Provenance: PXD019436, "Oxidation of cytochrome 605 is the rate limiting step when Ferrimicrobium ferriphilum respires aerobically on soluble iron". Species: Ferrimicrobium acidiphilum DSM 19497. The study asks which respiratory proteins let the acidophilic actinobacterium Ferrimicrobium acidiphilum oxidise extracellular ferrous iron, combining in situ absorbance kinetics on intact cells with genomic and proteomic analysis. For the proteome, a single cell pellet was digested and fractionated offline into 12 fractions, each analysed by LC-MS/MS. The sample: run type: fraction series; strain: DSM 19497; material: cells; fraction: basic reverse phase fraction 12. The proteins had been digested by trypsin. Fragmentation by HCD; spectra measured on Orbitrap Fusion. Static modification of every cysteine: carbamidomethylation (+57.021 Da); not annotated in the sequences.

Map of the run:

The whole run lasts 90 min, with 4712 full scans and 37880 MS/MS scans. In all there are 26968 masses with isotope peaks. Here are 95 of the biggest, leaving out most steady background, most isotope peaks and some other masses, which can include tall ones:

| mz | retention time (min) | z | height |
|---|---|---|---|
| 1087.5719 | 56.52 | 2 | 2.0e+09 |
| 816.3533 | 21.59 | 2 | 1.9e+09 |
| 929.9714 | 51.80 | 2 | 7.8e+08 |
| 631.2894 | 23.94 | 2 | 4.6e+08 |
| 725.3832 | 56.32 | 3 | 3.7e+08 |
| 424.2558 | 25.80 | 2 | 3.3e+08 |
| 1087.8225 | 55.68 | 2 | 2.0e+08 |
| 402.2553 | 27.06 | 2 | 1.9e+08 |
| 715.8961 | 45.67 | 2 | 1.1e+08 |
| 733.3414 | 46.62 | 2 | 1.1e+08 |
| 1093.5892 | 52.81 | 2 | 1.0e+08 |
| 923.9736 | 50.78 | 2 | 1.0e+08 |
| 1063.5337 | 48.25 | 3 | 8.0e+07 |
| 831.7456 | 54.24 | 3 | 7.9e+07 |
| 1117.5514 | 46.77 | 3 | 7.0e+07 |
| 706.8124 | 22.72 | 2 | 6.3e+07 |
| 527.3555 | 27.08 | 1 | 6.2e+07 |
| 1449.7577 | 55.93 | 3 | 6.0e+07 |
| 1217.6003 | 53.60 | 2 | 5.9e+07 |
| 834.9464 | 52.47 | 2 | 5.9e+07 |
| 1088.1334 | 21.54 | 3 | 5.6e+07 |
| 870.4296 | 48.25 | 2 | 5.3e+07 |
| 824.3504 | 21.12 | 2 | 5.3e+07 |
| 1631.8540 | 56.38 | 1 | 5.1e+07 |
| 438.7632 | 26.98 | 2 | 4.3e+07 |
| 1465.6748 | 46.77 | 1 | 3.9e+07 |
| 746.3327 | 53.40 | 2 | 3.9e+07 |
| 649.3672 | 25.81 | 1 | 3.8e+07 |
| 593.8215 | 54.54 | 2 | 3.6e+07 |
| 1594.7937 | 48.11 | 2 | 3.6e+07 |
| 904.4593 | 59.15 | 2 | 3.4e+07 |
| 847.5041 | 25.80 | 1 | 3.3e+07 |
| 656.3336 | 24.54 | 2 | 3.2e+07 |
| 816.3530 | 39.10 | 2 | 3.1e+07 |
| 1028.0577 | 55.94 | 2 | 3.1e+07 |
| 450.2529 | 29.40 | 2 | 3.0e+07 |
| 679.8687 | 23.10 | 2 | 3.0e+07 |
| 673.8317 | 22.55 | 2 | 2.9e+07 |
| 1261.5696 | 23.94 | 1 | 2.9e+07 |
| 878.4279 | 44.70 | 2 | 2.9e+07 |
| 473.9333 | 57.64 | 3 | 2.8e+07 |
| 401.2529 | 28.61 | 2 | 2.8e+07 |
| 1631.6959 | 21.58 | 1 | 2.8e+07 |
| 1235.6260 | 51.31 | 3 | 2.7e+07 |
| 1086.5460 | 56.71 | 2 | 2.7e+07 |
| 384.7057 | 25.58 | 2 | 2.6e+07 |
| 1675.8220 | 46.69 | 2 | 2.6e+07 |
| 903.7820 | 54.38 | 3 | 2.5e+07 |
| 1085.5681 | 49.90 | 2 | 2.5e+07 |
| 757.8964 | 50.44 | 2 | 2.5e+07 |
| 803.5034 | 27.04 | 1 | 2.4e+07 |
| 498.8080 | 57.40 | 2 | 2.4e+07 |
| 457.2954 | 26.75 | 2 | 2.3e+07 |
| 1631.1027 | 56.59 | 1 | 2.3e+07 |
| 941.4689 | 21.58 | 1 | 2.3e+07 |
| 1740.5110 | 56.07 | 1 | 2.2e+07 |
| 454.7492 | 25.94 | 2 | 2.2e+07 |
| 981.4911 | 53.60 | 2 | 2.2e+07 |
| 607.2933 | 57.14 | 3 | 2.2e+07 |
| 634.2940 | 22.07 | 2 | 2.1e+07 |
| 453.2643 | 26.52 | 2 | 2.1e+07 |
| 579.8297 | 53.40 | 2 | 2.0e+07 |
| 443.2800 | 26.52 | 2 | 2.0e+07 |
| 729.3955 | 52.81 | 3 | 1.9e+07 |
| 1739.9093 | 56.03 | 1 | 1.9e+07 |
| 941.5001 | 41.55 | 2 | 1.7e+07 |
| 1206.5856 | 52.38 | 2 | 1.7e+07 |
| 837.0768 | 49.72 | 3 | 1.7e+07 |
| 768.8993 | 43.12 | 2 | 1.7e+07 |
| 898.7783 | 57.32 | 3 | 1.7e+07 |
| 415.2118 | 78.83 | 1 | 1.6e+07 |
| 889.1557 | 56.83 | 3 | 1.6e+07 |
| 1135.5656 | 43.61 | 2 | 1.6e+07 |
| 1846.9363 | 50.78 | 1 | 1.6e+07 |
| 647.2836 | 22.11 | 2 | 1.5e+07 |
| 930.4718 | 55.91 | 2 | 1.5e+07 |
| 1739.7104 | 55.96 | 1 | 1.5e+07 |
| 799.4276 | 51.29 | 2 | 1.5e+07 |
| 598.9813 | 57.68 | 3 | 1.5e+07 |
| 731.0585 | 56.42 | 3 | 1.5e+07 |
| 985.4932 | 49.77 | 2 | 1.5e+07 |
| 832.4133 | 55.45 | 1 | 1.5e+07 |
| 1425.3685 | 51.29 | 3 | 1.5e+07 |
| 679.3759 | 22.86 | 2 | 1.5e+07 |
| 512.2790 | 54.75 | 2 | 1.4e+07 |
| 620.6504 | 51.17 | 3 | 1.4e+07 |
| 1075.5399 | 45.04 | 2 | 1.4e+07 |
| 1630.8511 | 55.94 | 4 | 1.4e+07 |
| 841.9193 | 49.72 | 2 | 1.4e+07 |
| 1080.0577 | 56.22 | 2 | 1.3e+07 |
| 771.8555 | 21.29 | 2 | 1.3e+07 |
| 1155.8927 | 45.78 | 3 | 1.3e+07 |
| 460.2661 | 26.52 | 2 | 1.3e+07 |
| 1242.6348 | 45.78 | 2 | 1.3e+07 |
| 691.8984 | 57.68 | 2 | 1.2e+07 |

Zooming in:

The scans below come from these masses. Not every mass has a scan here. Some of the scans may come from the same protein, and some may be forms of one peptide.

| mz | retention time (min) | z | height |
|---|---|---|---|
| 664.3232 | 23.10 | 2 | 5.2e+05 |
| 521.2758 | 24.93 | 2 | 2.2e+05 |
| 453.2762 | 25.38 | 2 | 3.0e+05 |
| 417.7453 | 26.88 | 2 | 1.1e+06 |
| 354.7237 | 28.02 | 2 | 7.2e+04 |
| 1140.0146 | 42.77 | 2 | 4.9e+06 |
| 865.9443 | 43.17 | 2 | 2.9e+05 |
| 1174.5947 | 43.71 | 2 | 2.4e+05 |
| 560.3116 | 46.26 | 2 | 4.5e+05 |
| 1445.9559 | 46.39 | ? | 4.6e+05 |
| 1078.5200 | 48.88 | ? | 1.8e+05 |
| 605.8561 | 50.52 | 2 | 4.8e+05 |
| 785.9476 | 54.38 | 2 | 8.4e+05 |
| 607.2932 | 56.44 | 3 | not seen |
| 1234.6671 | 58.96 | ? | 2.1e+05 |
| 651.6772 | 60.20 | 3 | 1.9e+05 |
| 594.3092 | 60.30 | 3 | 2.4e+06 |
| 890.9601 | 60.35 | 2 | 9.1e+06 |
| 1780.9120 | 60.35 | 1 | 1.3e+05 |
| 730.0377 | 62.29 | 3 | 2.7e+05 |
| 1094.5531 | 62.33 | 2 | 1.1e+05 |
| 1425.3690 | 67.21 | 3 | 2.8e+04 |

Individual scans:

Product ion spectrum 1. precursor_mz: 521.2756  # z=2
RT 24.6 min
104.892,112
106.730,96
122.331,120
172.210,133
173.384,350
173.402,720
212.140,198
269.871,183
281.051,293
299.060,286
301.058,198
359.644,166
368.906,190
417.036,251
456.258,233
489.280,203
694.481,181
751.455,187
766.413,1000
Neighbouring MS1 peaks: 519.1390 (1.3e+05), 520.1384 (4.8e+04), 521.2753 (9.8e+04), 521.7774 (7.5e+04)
Rank 1: M[Oxidation]KPFIFDK
Confidence: 0.60
Also possible: other, probability 0.40
Fragment ions:
104.892,112 <none>
106.730,96 <none>
122.331,120 <none>
172.210,133 <none>
173.384,350 <none>
173.402,720 <none>
212.140,198 <b2-CH4SO>
269.871,183 <none>
281.051,293 <none>
299.060,286 <none>
301.058,198 <none>
359.644,166 <none>
368.906,190 <none>
417.036,251 <none>
456.258,233 <b4-CH4SO>
489.280,203 <prec-CH4SO++>
694.481,181 <none>
751.455,187 <none>
766.413,1000 <y6>

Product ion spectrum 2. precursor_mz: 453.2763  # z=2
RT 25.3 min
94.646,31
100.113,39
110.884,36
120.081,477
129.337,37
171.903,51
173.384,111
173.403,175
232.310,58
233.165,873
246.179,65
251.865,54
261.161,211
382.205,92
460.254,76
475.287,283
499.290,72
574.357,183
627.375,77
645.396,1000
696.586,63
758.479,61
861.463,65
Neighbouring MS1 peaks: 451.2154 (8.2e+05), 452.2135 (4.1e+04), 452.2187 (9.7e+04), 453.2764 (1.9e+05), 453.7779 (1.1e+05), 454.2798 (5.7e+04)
Rank 1: FIAVGTAVK
Confidence: 0.99
Also possible: n/a
Fragment ions:
94.646,31 <none>
100.113,39 <none>
110.884,36 <none>
120.081,477 <immonium F>
129.337,37 <none>
171.903,51 <none>
173.384,111 <none>
173.403,175 <none>
232.310,58 <none>
233.165,873 <a2>
246.179,65 <y2>
251.865,54 <none>
261.161,211 <b2>
382.205,92 <none>
460.254,76 <none>
475.287,283 <y5>
499.290,72 <none>
574.357,183 <y6>
627.375,77 <none>
645.396,1000 <y7>
696.586,63 <none>
758.479,61 <y8>
861.463,65 <none>

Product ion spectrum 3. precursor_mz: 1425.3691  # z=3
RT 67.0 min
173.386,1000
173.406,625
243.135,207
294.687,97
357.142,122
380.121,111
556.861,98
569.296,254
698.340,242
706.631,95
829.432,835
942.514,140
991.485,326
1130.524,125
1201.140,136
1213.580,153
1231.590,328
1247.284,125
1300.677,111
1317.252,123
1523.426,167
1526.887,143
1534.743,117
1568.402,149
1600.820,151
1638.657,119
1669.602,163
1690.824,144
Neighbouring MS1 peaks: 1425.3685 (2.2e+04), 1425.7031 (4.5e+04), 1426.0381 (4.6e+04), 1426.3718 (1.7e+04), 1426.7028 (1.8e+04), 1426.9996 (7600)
Rank 1: no peptide assigned

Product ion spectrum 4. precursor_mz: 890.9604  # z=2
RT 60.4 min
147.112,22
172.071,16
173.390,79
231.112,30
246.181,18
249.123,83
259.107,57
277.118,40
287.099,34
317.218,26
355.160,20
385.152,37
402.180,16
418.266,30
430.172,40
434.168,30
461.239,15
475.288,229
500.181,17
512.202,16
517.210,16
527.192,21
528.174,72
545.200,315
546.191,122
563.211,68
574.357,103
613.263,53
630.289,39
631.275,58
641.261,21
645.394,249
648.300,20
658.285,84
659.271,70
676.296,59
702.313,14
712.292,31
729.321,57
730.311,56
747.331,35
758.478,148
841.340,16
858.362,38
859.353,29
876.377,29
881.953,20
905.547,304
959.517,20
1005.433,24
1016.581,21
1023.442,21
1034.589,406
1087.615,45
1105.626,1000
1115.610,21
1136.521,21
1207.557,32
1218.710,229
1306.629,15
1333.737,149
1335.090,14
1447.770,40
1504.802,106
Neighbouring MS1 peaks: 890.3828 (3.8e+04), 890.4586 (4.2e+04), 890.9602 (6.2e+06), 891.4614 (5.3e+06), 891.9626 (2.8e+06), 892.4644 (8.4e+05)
Compared with scan 2, the neutral mass is about 875.37 Da heavier. Shared peaks include scan 2's y2, y5, y6, y7 and y8. Moved by the same mass: scan 2's b2 to 1136.521 (b10 here).
Rank 1: EFGNDIAEFIAVGTAVK
Confidence: 0.99
Also possible: n/a
Fragment ions:
147.112,22 <y1>
172.071,16 <internal-GN>
173.390,79 <none>
231.112,30 <none>
246.181,18 <y2>
249.123,83 <a2>
259.107,57 <b2-H2O>
277.118,40 <b2>
287.099,34 <internal-GND>
317.218,26 <y3>
355.160,20 <none>
385.152,37 <none>
402.180,16 <none>
418.266,30 <y4>
430.172,40 <b4-H2O>
434.168,30 <internal-FGND>
461.239,15 <internal-IAEF>
475.288,229 <y5>
500.181,17 <none>
512.202,16 <none>
517.210,16 <none>
527.192,21 <none>
528.174,72 <none>
545.200,315 <b5-H2O>
546.191,122 <none>
563.211,68 <b5>
574.357,103 <y6>
613.263,53 <none>
630.289,39 <none>
631.275,58 <none>
641.261,21 <none>
645.394,249 <y7>
648.300,20 <a6>
658.285,84 <b6-H2O>
659.271,70 <b6-NH3>
676.296,59 <b6>
702.313,14 <none>
712.292,31 <none>
729.321,57 <b7-H2O>
730.311,56 <b7-NH3>
747.331,35 <b7>
758.478,148 <y8>
841.340,16 <none>
858.362,38 <b8-H2O>
859.353,29 <b8-NH3>
876.377,29 <b8>
881.953,20 <prec-H2O++>
905.547,304 <y9>
959.517,20 <none>
1005.433,24 <b9-H2O>
1016.581,21 <y10-H2O>
1023.442,21 <b9>
1034.589,406 <y10>
1087.615,45 <y11-H2O>
1105.626,1000 <y11>
1115.610,21 <none>
1136.521,21 <b10>
1207.557,32 <b11>
1218.710,229 <y12>
1306.629,15 <b12>
1333.737,149 <y13>
1335.090,14 <none>
1447.770,40 <y14>
1504.802,106 <y15>

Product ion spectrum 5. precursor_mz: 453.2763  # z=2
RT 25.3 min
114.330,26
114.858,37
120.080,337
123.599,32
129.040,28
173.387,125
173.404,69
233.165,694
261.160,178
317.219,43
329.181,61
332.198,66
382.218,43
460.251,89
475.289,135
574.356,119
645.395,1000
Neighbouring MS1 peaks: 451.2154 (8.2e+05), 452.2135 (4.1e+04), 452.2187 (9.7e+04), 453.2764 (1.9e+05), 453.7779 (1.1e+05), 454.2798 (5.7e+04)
The same precursor as scan 2 and at about the same time. The peaks in common include that scan's b2, y5, y6 and y7.
Rank 1: FIAVGTAVK
Confidence: 0.99
Also possible: n/a
Fragment ions:
114.330,26 <none>
114.858,37 <none>
120.080,337 <immonium F>
123.599,32 <none>
129.040,28 <none>
173.387,125 <none>
173.404,69 <none>
233.165,694 <a2>
261.160,178 <b2>
317.219,43 <y3>
329.181,61 <internal-AVGT>
332.198,66 <b3>
382.218,43 <none>
460.251,89 <none>
475.289,135 <y5>
574.356,119 <y6>
645.395,1000 <y7>

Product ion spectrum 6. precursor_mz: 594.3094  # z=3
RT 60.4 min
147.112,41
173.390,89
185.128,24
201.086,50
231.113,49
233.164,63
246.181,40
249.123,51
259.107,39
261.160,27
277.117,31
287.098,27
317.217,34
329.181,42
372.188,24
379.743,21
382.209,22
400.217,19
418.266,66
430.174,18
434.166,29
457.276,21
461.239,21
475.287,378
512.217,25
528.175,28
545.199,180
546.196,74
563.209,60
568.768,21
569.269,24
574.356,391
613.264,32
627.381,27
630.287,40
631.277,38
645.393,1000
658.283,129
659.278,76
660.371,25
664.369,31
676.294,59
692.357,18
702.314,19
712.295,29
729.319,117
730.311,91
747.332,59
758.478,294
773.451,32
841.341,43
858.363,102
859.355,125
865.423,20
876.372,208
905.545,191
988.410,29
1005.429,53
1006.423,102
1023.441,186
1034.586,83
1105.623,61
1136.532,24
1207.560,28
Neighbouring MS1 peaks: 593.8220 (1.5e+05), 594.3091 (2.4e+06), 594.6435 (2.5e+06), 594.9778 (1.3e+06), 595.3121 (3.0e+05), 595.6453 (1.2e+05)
Same neutral mass as scan 4, in a different charge state and at about the same time. Recurring here: that scan's y4, y5, y6, y7, y8, y9, y10 and y11.
Rank 1: EFGNDIAEFIAVGTAVK
Confidence: 0.99
Also possible: n/a
Fragment ions:
147.112,41 <y1>
173.390,89 <none>
185.128,24 <internal-IA>
201.086,50 <internal-AE>
231.113,49 <none>
233.164,63 <internal-FI-CO>
246.181,40 <y2>
249.123,51 <a2>
259.107,39 <b2-H2O>
261.160,27 <internal-FI>
277.117,31 <b2>
287.098,27 <internal-GND>
317.217,34 <y3>
329.181,42 <internal-AVGT>
372.188,24 <none>
379.743,21 <y8++>
382.209,22 <none>
400.217,19 <none>
418.266,66 <y4>
430.174,18 <b4-H2O>
434.166,29 <internal-FGND>
457.276,21 <y5-H2O>
461.239,21 <internal-IAEF>
475.287,378 <y5>
512.217,25 <none>
528.175,28 <none>
545.199,180 <b5-H2O>
546.196,74 <none>
563.209,60 <b5>
568.768,21 <none>
569.269,24 <none>
574.356,391 <y6>
613.264,32 <none>
627.381,27 <y7-H2O>
630.287,40 <none>
631.277,38 <none>
645.393,1000 <y7>
658.283,129 <b6-H2O>
659.278,76 <none>
660.371,25 <none>
664.369,31 <none>
676.294,59 <b6>
692.357,18 <none>
702.314,19 <none>
712.295,29 <none>
729.319,117 <b7-H2O>
730.311,91 <b7-NH3>
747.332,59 <b7>
758.478,294 <y8>
773.451,32 <none>
841.341,43 <none>
858.363,102 <b8-H2O>
859.355,125 <b8-NH3>
865.423,20 <none>
876.372,208 <b8>
905.545,191 <y9>
988.410,29 <none>
1005.429,53 <b9-H2O>
1006.423,102 <b9-NH3>
1023.441,186 <b9>
1034.586,83 <y10>
1105.623,61 <y11>
1136.532,24 <b10>
1207.560,28 <b11>

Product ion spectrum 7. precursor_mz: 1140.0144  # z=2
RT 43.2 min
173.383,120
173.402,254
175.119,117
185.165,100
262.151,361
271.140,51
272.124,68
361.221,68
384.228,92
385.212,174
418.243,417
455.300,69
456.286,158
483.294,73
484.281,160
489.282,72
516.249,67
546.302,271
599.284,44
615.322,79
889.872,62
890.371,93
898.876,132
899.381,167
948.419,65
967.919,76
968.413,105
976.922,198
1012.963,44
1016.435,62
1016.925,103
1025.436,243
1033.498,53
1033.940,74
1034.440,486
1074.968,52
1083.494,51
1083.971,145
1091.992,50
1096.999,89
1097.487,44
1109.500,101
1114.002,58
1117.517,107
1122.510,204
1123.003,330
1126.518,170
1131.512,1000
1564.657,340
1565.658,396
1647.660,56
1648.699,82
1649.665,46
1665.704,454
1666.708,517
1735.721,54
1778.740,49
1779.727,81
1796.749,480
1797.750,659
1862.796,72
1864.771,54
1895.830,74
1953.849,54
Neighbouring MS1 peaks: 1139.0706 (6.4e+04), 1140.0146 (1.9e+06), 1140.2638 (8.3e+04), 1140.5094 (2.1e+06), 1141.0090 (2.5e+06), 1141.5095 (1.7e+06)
Rank 1: unknown

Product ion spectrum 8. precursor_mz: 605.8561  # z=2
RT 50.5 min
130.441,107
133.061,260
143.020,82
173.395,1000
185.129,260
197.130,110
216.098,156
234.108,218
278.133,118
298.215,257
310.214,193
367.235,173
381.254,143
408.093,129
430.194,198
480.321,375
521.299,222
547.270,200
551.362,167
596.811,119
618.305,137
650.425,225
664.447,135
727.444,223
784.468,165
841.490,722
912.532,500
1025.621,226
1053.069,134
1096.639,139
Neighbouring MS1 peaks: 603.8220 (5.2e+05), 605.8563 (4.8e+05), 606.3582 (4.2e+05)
Rank 1: LGIPVIAVVDTN
Confidence: 0.99
Also possible: n/a
Fragment ions:
130.441,107 <none>
133.061,260 <y1>
143.020,82 <none>
173.395,1000 <none>
185.129,260 <none>
197.130,110 <none>
216.098,156 <y2-H2O>
234.108,218 <y2>
278.133,118 <none>
298.215,257 <none>
310.214,193 <internal-IPV>
367.235,173 <internal-GIPV>
381.254,143 <b4>
408.093,129 <none>
430.194,198 <y4-H2O>
480.321,375 <b5>
521.299,222 <none>
547.270,200 <y5>
551.362,167 <none>
596.811,119 <none>
618.305,137 <y6>
650.425,225 <none>
664.447,135 <b7>
727.444,223 <none>
784.468,165 <none>
841.490,722 <none>
912.532,500 <none>
1025.621,226 <none>
1053.069,134 <none>
1096.639,139 <none>

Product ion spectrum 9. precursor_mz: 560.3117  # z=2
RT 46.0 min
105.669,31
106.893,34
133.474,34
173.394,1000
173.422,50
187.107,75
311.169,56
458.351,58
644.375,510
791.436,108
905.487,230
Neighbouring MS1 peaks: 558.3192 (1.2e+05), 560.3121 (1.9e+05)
Rank 1: LTNFPTIASR
Confidence: 0.90
Also possible: n/a
Fragment ions:
105.669,31 <none>
106.893,34 <none>
133.474,34 <none>
173.394,1000 <none>
173.422,50 <none>
187.107,75 <none>
311.169,56 <b3-H2O>
458.351,58 <none>
644.375,510 <y6>
791.436,108 <y7>
905.487,230 <y8>

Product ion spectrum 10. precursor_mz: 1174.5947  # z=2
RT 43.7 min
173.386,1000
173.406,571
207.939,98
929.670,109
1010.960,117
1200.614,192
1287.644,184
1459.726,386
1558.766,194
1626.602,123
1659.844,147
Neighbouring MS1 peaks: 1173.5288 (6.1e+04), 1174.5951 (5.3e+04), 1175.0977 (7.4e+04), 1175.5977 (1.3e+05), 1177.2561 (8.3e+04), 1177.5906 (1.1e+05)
Rank 1: ASTISTGATVATSSSSGYGTILTSK
Confidence: 0.60
Also possible: other, probability 0.40
Fragment ions:
173.386,1000 <none>
173.406,571 <none>
207.939,98 <none>
929.670,109 <none>
1010.960,117 <none>
1200.614,192 <y12>
1287.644,184 <y13>
1459.726,386 <y15>
1558.766,194 <none>
1626.602,123 <none>
1659.844,147 <y17>

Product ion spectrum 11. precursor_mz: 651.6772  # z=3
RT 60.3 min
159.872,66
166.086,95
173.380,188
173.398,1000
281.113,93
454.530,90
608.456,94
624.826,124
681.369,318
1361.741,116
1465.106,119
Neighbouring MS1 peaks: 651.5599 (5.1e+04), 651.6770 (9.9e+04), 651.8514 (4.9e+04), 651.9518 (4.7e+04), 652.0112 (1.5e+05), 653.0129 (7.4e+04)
Rank 1: DDHIIAKPQMVLPLTDF
Confidence: 0.90
Also possible: n/a
Fragment ions:
159.872,66 <none>
166.086,95 <y1>
173.380,188 <none>
173.398,1000 <none>
281.113,93 <y2>
454.530,90 <none>
608.456,94 <none>
624.826,124 <b11++>
681.369,318 <b12++>
1361.741,116 <b12>
1465.106,119 <none>

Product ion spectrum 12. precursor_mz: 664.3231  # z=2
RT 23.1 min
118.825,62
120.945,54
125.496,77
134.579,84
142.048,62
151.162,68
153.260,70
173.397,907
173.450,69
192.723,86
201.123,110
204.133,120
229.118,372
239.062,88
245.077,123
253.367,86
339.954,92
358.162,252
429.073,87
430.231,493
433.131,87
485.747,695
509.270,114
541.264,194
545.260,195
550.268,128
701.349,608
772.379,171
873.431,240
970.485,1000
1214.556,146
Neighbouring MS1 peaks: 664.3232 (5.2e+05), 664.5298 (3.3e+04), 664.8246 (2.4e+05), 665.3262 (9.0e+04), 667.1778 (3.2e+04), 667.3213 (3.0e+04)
Rank 1: LDEPTAGVDPEGK
Confidence: 0.99
Also possible: n/a
Fragment ions:
118.825,62 <none>
120.945,54 <none>
125.496,77 <none>
134.579,84 <none>
142.048,62 <none>
151.162,68 <none>
153.260,70 <none>
173.397,907 <none>
173.450,69 <none>
192.723,86 <none>
201.123,110 <a2>
204.133,120 <y2>
229.118,372 <b2>
239.062,88 <none>
245.077,123 <internal-DE>
253.367,86 <none>
339.954,92 <none>
358.162,252 <b3>
429.073,87 <none>
430.231,493 <y4>
433.131,87 <none>
485.747,695 <y10++>
509.270,114 <none>
541.264,194 <y11-H2O++>
545.260,195 <y5>
550.268,128 <y11++>
701.349,608 <y7>
772.379,171 <y8>
873.431,240 <y9>
970.485,1000 <y10>
1214.556,146 <y12>

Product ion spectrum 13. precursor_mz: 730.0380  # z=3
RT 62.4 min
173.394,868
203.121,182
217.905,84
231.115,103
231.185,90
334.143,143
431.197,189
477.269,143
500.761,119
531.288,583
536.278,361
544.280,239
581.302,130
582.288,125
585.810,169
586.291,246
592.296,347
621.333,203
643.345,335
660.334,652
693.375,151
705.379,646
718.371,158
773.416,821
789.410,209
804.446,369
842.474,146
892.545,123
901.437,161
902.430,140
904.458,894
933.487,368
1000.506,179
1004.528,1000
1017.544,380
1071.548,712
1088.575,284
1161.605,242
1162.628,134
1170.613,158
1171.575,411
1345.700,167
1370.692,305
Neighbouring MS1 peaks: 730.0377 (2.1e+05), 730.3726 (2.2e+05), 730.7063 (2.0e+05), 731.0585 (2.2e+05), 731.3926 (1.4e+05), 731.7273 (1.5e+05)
Rank 1: MVEALVEEAQAIMLEGVEAR
Confidence: 0.99
Also possible: n/a
Fragment ions:
173.394,868 <none>
203.121,182 <a2>
217.905,84 <none>
231.115,103 <b2>
231.185,90 <none>
334.143,143 <none>
431.197,189 <b4>
477.269,143 <none>
500.761,119 <y9-NH3++>
531.288,583 <y5>
536.278,361 <y10-NH3++>
544.280,239 <b5>
581.302,130 <none>
582.288,125 <none>
585.810,169 <none>
586.291,246 <none>
592.296,347 <none>
621.333,203 <none>
643.345,335 <b6>
660.334,652 <y6>
693.375,151 <none>
705.379,646 <none>
718.371,158 <none>
773.416,821 <y7>
789.410,209 <none>
804.446,369 <none>
842.474,146 <none>
892.545,123 <none>
901.437,161 <b8>
902.430,140 <none>
904.458,894 <y8>
933.487,368 <none>
1000.506,179 <y9-NH3>
1004.528,1000 <none>
1017.544,380 <y9>
1071.548,712 <y10-NH3>
1088.575,284 <y10>
1161.605,242 <none>
1162.628,134 <none>
1170.613,158 <none>
1171.575,411 <b11>
1345.700,167 <none>
1370.692,305 <none>

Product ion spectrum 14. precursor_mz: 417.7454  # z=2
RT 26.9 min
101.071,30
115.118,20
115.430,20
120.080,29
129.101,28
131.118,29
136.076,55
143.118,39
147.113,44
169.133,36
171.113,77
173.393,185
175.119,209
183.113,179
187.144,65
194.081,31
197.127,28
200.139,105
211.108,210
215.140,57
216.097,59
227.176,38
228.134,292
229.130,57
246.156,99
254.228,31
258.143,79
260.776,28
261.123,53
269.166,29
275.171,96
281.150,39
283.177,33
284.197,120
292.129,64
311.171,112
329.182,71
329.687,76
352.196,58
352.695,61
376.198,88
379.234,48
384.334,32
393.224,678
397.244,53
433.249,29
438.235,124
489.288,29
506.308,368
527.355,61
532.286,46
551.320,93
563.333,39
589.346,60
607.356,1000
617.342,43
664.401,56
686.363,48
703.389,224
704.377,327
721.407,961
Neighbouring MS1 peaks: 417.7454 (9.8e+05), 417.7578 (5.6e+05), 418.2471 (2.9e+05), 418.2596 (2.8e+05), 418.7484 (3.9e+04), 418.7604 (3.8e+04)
Rank 1: LNTLFAR
Confidence: 0.99
Also possible: n/a
Fragment ions:
101.071,30 <none>
115.118,20 <none>
115.430,20 <none>
120.080,29 <immonium F>
129.101,28 <none>
131.118,29 <none>
136.076,55 <none>
143.118,39 <none>
147.113,44 <none>
169.133,36 <none>
171.113,77 <none>
173.393,185 <none>
175.119,209 <y1>
183.113,179 <none>
187.144,65 <internal-TL-CO>
194.081,31 <none>
197.127,28 <internal-TL-H2O>
200.139,105 <a2>
211.108,210 <b2-NH3>
215.140,57 <internal-TL>
216.097,59 <internal-NT>
227.176,38 <none>
228.134,292 <b2>
229.130,57 <y2-NH3>
246.156,99 <y2>
254.228,31 <none>
258.143,79 <none>
260.776,28 <none>
261.123,53 <none>
269.166,29 <none>
275.171,96 <none>
281.150,39 <none>
283.177,33 <none>
284.197,120 <none>
292.129,64 <none>
311.171,112 <b3-H2O>
329.182,71 <b3>
329.687,76 <none>
352.196,58 <y6-H2O++>
352.695,61 <none>
376.198,88 <y3-NH3>
379.234,48 <none>
384.334,32 <none>
393.224,678 <y3>
397.244,53 <none>
433.249,29 <none>
438.235,124 <none>
489.288,29 <none>
506.308,368 <y4>
527.355,61 <none>
532.286,46 <none>
551.320,93 <none>
563.333,39 <none>
589.346,60 <none>
607.356,1000 <y5>
617.342,43 <none>
664.401,56 <none>
686.363,48 <none>
703.389,224 <y6-H2O>
704.377,327 <y6-NH3>
721.407,961 <none>
Probably co-isolated: IGLLYQK [z=2] - 147.113 is y1, 171.113 is b2, 275.171 is y2, 284.197 is b3, 438.235 is y3, 551.320 is y4, 664.401 is y5

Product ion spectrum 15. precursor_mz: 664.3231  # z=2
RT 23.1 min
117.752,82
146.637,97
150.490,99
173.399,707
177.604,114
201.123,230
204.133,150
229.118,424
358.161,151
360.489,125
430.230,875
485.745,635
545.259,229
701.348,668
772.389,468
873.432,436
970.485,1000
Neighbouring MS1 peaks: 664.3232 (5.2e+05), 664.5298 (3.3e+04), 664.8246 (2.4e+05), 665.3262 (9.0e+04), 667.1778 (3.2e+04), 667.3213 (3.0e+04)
Same precursor as scan 12 and at about the same time. The peaks in common include scan 12's y2, y4, y5, y7, y8, y9, y10 and y10++.
Rank 1: LDEPTAGVDPEGK
Confidence: 0.99
Also possible: n/a
Fragment ions:
117.752,82 <none>
146.637,97 <none>
150.490,99 <none>
173.399,707 <none>
177.604,114 <none>
201.123,230 <a2>
204.133,150 <y2>
229.118,424 <b2>
358.161,151 <b3>
360.489,125 <none>
430.230,875 <y4>
485.745,635 <y10++>
545.259,229 <y5>
701.348,668 <y7>
772.389,468 <y8>
873.432,436 <y9>
970.485,1000 <y10>

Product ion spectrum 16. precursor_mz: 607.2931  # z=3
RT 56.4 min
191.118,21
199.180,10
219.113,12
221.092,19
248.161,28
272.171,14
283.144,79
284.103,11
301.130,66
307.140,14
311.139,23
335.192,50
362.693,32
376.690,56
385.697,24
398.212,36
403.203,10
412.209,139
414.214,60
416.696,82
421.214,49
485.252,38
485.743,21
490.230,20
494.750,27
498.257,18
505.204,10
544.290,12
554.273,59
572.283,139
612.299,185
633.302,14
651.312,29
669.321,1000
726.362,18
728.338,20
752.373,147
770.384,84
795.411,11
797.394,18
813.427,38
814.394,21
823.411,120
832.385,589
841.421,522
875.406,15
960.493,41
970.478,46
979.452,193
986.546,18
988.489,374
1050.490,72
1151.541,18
Rank 1: unassigned

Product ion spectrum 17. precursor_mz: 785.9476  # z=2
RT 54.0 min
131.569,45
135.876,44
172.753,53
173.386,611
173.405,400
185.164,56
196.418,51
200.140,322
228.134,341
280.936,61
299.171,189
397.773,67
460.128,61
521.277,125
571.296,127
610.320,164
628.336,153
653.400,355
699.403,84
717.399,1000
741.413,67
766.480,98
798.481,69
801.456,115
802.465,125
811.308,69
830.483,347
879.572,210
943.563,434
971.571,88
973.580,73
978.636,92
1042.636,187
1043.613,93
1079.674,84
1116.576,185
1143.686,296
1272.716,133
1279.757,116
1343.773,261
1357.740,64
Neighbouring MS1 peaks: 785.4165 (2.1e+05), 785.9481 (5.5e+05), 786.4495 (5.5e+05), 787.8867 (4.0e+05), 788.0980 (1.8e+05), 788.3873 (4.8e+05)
Rank 1: NIAETVLIPVGM[Oxidation]VAK
Confidence: 0.99
Also possible: n/a
Fragment ions:
131.569,45 <none>
135.876,44 <none>
172.753,53 <none>
173.386,611 <none>
173.405,400 <none>
185.164,56 <none>
196.418,51 <none>
200.140,322 <a2>
228.134,341 <b2>
280.936,61 <none>
299.171,189 <b3>
397.773,67 <none>
460.128,61 <none>
521.277,125 <y5>
571.296,127 <internal-PVGM[Oxidation]VA>
610.320,164 <b6-H2O>
628.336,153 <b6>
653.400,355 <y7-CH4SO>
699.403,84 <none>
717.399,1000 <y7>
741.413,67 <b7>
766.480,98 <y8-CH4SO>
798.481,69 <none>
801.456,115 <none>
802.465,125 <none>
811.308,69 <none>
830.483,347 <y8>
879.572,210 <y9-CH4SO>
943.563,434 <y9>
971.571,88 <none>
973.580,73 <none>
978.636,92 <y10-CH4SO>
1042.636,187 <y10>
1043.613,93 <none>
1079.674,84 <none>
1116.576,185 <none>
1143.686,296 <y11>
1272.716,133 <y12>
1279.757,116 <y13-CH4SO>
1343.773,261 <y13>
1357.740,64 <none>

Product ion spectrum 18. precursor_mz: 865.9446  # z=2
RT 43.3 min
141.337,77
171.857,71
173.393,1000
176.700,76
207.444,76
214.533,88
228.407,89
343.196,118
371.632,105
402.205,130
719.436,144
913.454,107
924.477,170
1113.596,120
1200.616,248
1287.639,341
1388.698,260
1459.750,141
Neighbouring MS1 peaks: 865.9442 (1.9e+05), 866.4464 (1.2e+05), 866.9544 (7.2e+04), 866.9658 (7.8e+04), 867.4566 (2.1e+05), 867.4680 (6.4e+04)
Rank 1: ATVATSSSSGYGTILTSK
Confidence: 0.90
Also possible: n/a
Fragment ions:
141.337,77 <none>
171.857,71 <none>
173.393,1000 <none>
176.700,76 <none>
207.444,76 <none>
214.533,88 <none>
228.407,89 <none>
343.196,118 <b4>
371.632,105 <none>
402.205,130 <none>
719.436,144 <y7>
913.454,107 <none>
924.477,170 <none>
1113.596,120 <y11>
1200.616,248 <y12>
1287.639,341 <y13>
1388.698,260 <y14>
1459.750,141 <y15>

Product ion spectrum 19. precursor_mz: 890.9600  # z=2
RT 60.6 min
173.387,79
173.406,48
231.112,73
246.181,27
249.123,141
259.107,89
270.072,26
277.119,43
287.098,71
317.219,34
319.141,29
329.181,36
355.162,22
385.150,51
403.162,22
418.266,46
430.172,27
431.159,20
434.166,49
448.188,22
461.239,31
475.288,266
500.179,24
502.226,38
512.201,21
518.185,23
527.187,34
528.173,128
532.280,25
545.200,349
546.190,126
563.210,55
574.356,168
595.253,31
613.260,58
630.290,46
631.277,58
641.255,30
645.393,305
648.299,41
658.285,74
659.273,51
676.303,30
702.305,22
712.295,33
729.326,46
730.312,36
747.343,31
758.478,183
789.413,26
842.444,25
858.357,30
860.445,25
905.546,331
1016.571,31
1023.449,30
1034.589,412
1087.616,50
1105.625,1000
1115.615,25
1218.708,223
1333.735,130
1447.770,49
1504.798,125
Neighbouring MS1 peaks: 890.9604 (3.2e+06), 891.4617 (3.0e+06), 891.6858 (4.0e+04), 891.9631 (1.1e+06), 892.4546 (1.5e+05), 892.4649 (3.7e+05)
The same precursor as scan 4 and at about the same time. Recurring here: that scan's y8, y9, y10, y11, y12, y13, y14 and y15.
Rank 1: EFGNDIAEFIAVGTAVK
Confidence: 0.99
Also possible: n/a
Fragment ions:
173.387,79 <none>
173.406,48 <none>
231.112,73 <none>
246.181,27 <y2>
249.123,141 <a2>
259.107,89 <b2-H2O>
270.072,26 <none>
277.119,43 <b2>
287.098,71 <internal-GND>
317.219,34 <y3>
319.141,29 <internal-FGN>
329.181,36 <internal-AVGT>
355.162,22 <none>
385.150,51 <none>
403.162,22 <none>
418.266,46 <y4>
430.172,27 <b4-H2O>
431.159,20 <b4-NH3>
434.166,49 <internal-FGND>
448.188,22 <b4>
461.239,31 <internal-IAEF>
475.288,266 <y5>
500.179,24 <none>
502.226,38 <none>
512.201,21 <none>
518.185,23 <none>
527.187,34 <none>
528.173,128 <none>
532.280,25 <none>
545.200,349 <b5-H2O>
546.190,126 <none>
563.210,55 <b5>
574.356,168 <y6>
595.253,31 <none>
613.260,58 <none>
630.290,46 <none>
631.277,58 <none>
641.255,30 <none>
645.393,305 <y7>
648.299,41 <none>
658.285,74 <b6-H2O>
659.273,51 <b6-NH3>
676.303,30 <none>
702.305,22 <none>
712.295,33 <none>
729.326,46 <b7-H2O>
730.312,36 <b7-NH3>
747.343,31 <none>
758.478,183 <y8>
789.413,26 <none>
842.444,25 <none>
858.357,30 <b8-H2O>
860.445,25 <none>
905.546,331 <y9>
1016.571,31 <y10-H2O>
1023.449,30 <b9>
1034.589,412 <y10>
1087.616,50 <y11-H2O>
1105.625,1000 <y11>
1115.615,25 <none>
1218.708,223 <y12>
1333.735,130 <y13>
1447.770,49 <y14>
1504.798,125 <y15>

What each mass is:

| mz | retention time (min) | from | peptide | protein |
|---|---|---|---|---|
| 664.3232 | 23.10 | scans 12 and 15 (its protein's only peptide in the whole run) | LDEPTAGVDPEGK | ybhF1 (rests on one peptide) |
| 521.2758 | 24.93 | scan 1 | M[Oxidation]KPFIFDK (uncertain) | rpsB, if the peptide is right |
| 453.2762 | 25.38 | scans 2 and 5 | FIAVGTAVK | Heavy metal-binding domain-containing protein (A0A0D8FQK1) |
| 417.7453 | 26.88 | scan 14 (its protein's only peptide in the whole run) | LNTLFAR | cysI (rests on one peptide) |
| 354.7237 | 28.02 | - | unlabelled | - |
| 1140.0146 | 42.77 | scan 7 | unlabelled | - |
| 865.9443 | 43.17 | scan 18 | ATVATSSSSGYGTILTSK | Lipoprotein with Yx(FWY)xxD motif (A0A0D8FTF1) |
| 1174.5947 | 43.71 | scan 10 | ASTISTGATVATSSSSGYGTILTSK (uncertain) | Lipoprotein with Yx(FWY)xxD motif (A0A0D8FTF1), if the peptide is right |
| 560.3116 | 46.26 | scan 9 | LTNFPTIASR | rpsB |
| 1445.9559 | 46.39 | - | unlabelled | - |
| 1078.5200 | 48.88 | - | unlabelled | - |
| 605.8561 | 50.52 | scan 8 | LGIPVIAVVDTN | rpsB |
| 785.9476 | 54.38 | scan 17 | NIAETVLIPVGM[Oxidation]VAK | Uncharacterized protein (A0A0D8FRH9) |
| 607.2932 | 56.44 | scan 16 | unlabelled | - |
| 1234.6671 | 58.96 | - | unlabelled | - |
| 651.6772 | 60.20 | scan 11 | DDHIIAKPQMVLPLTDF | Heavy metal-binding domain-containing protein (A0A0D8FQK1) |
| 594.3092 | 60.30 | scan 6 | EFGNDIAEFIAVGTAVK | Heavy metal-binding domain-containing protein (A0A0D8FQK1) |
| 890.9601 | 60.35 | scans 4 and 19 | EFGNDIAEFIAVGTAVK | Heavy metal-binding domain-containing protein (A0A0D8FQK1) |
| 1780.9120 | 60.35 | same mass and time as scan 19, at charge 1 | EFGNDIAEFIAVGTAVK | Heavy metal-binding domain-containing protein (A0A0D8FQK1) |
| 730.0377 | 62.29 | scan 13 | MVEALVEEAQAIMLEGVEAR | ispG |
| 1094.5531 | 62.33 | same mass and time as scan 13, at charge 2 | MVEALVEEAQAIMLEGVEAR | ispG |
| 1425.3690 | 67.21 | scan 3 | unlabelled | - |

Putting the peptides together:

- Scans 2, 4, 5, 6, 11 and 19: 3 peptides of Heavy metal-binding domain-containing protein (FEAC_28580, A0A0D8FQK1). These scans cover residues 118-134 and 259-275 of its 275 residues.
- Scans 8 and 9: 2 peptides of Small ribosomal subunit protein uS2 (rpsB, A0A0D8FWS9). These scans cover residues 104-113 and 182-193 of its 245 residues. Scan 1 may belong here too.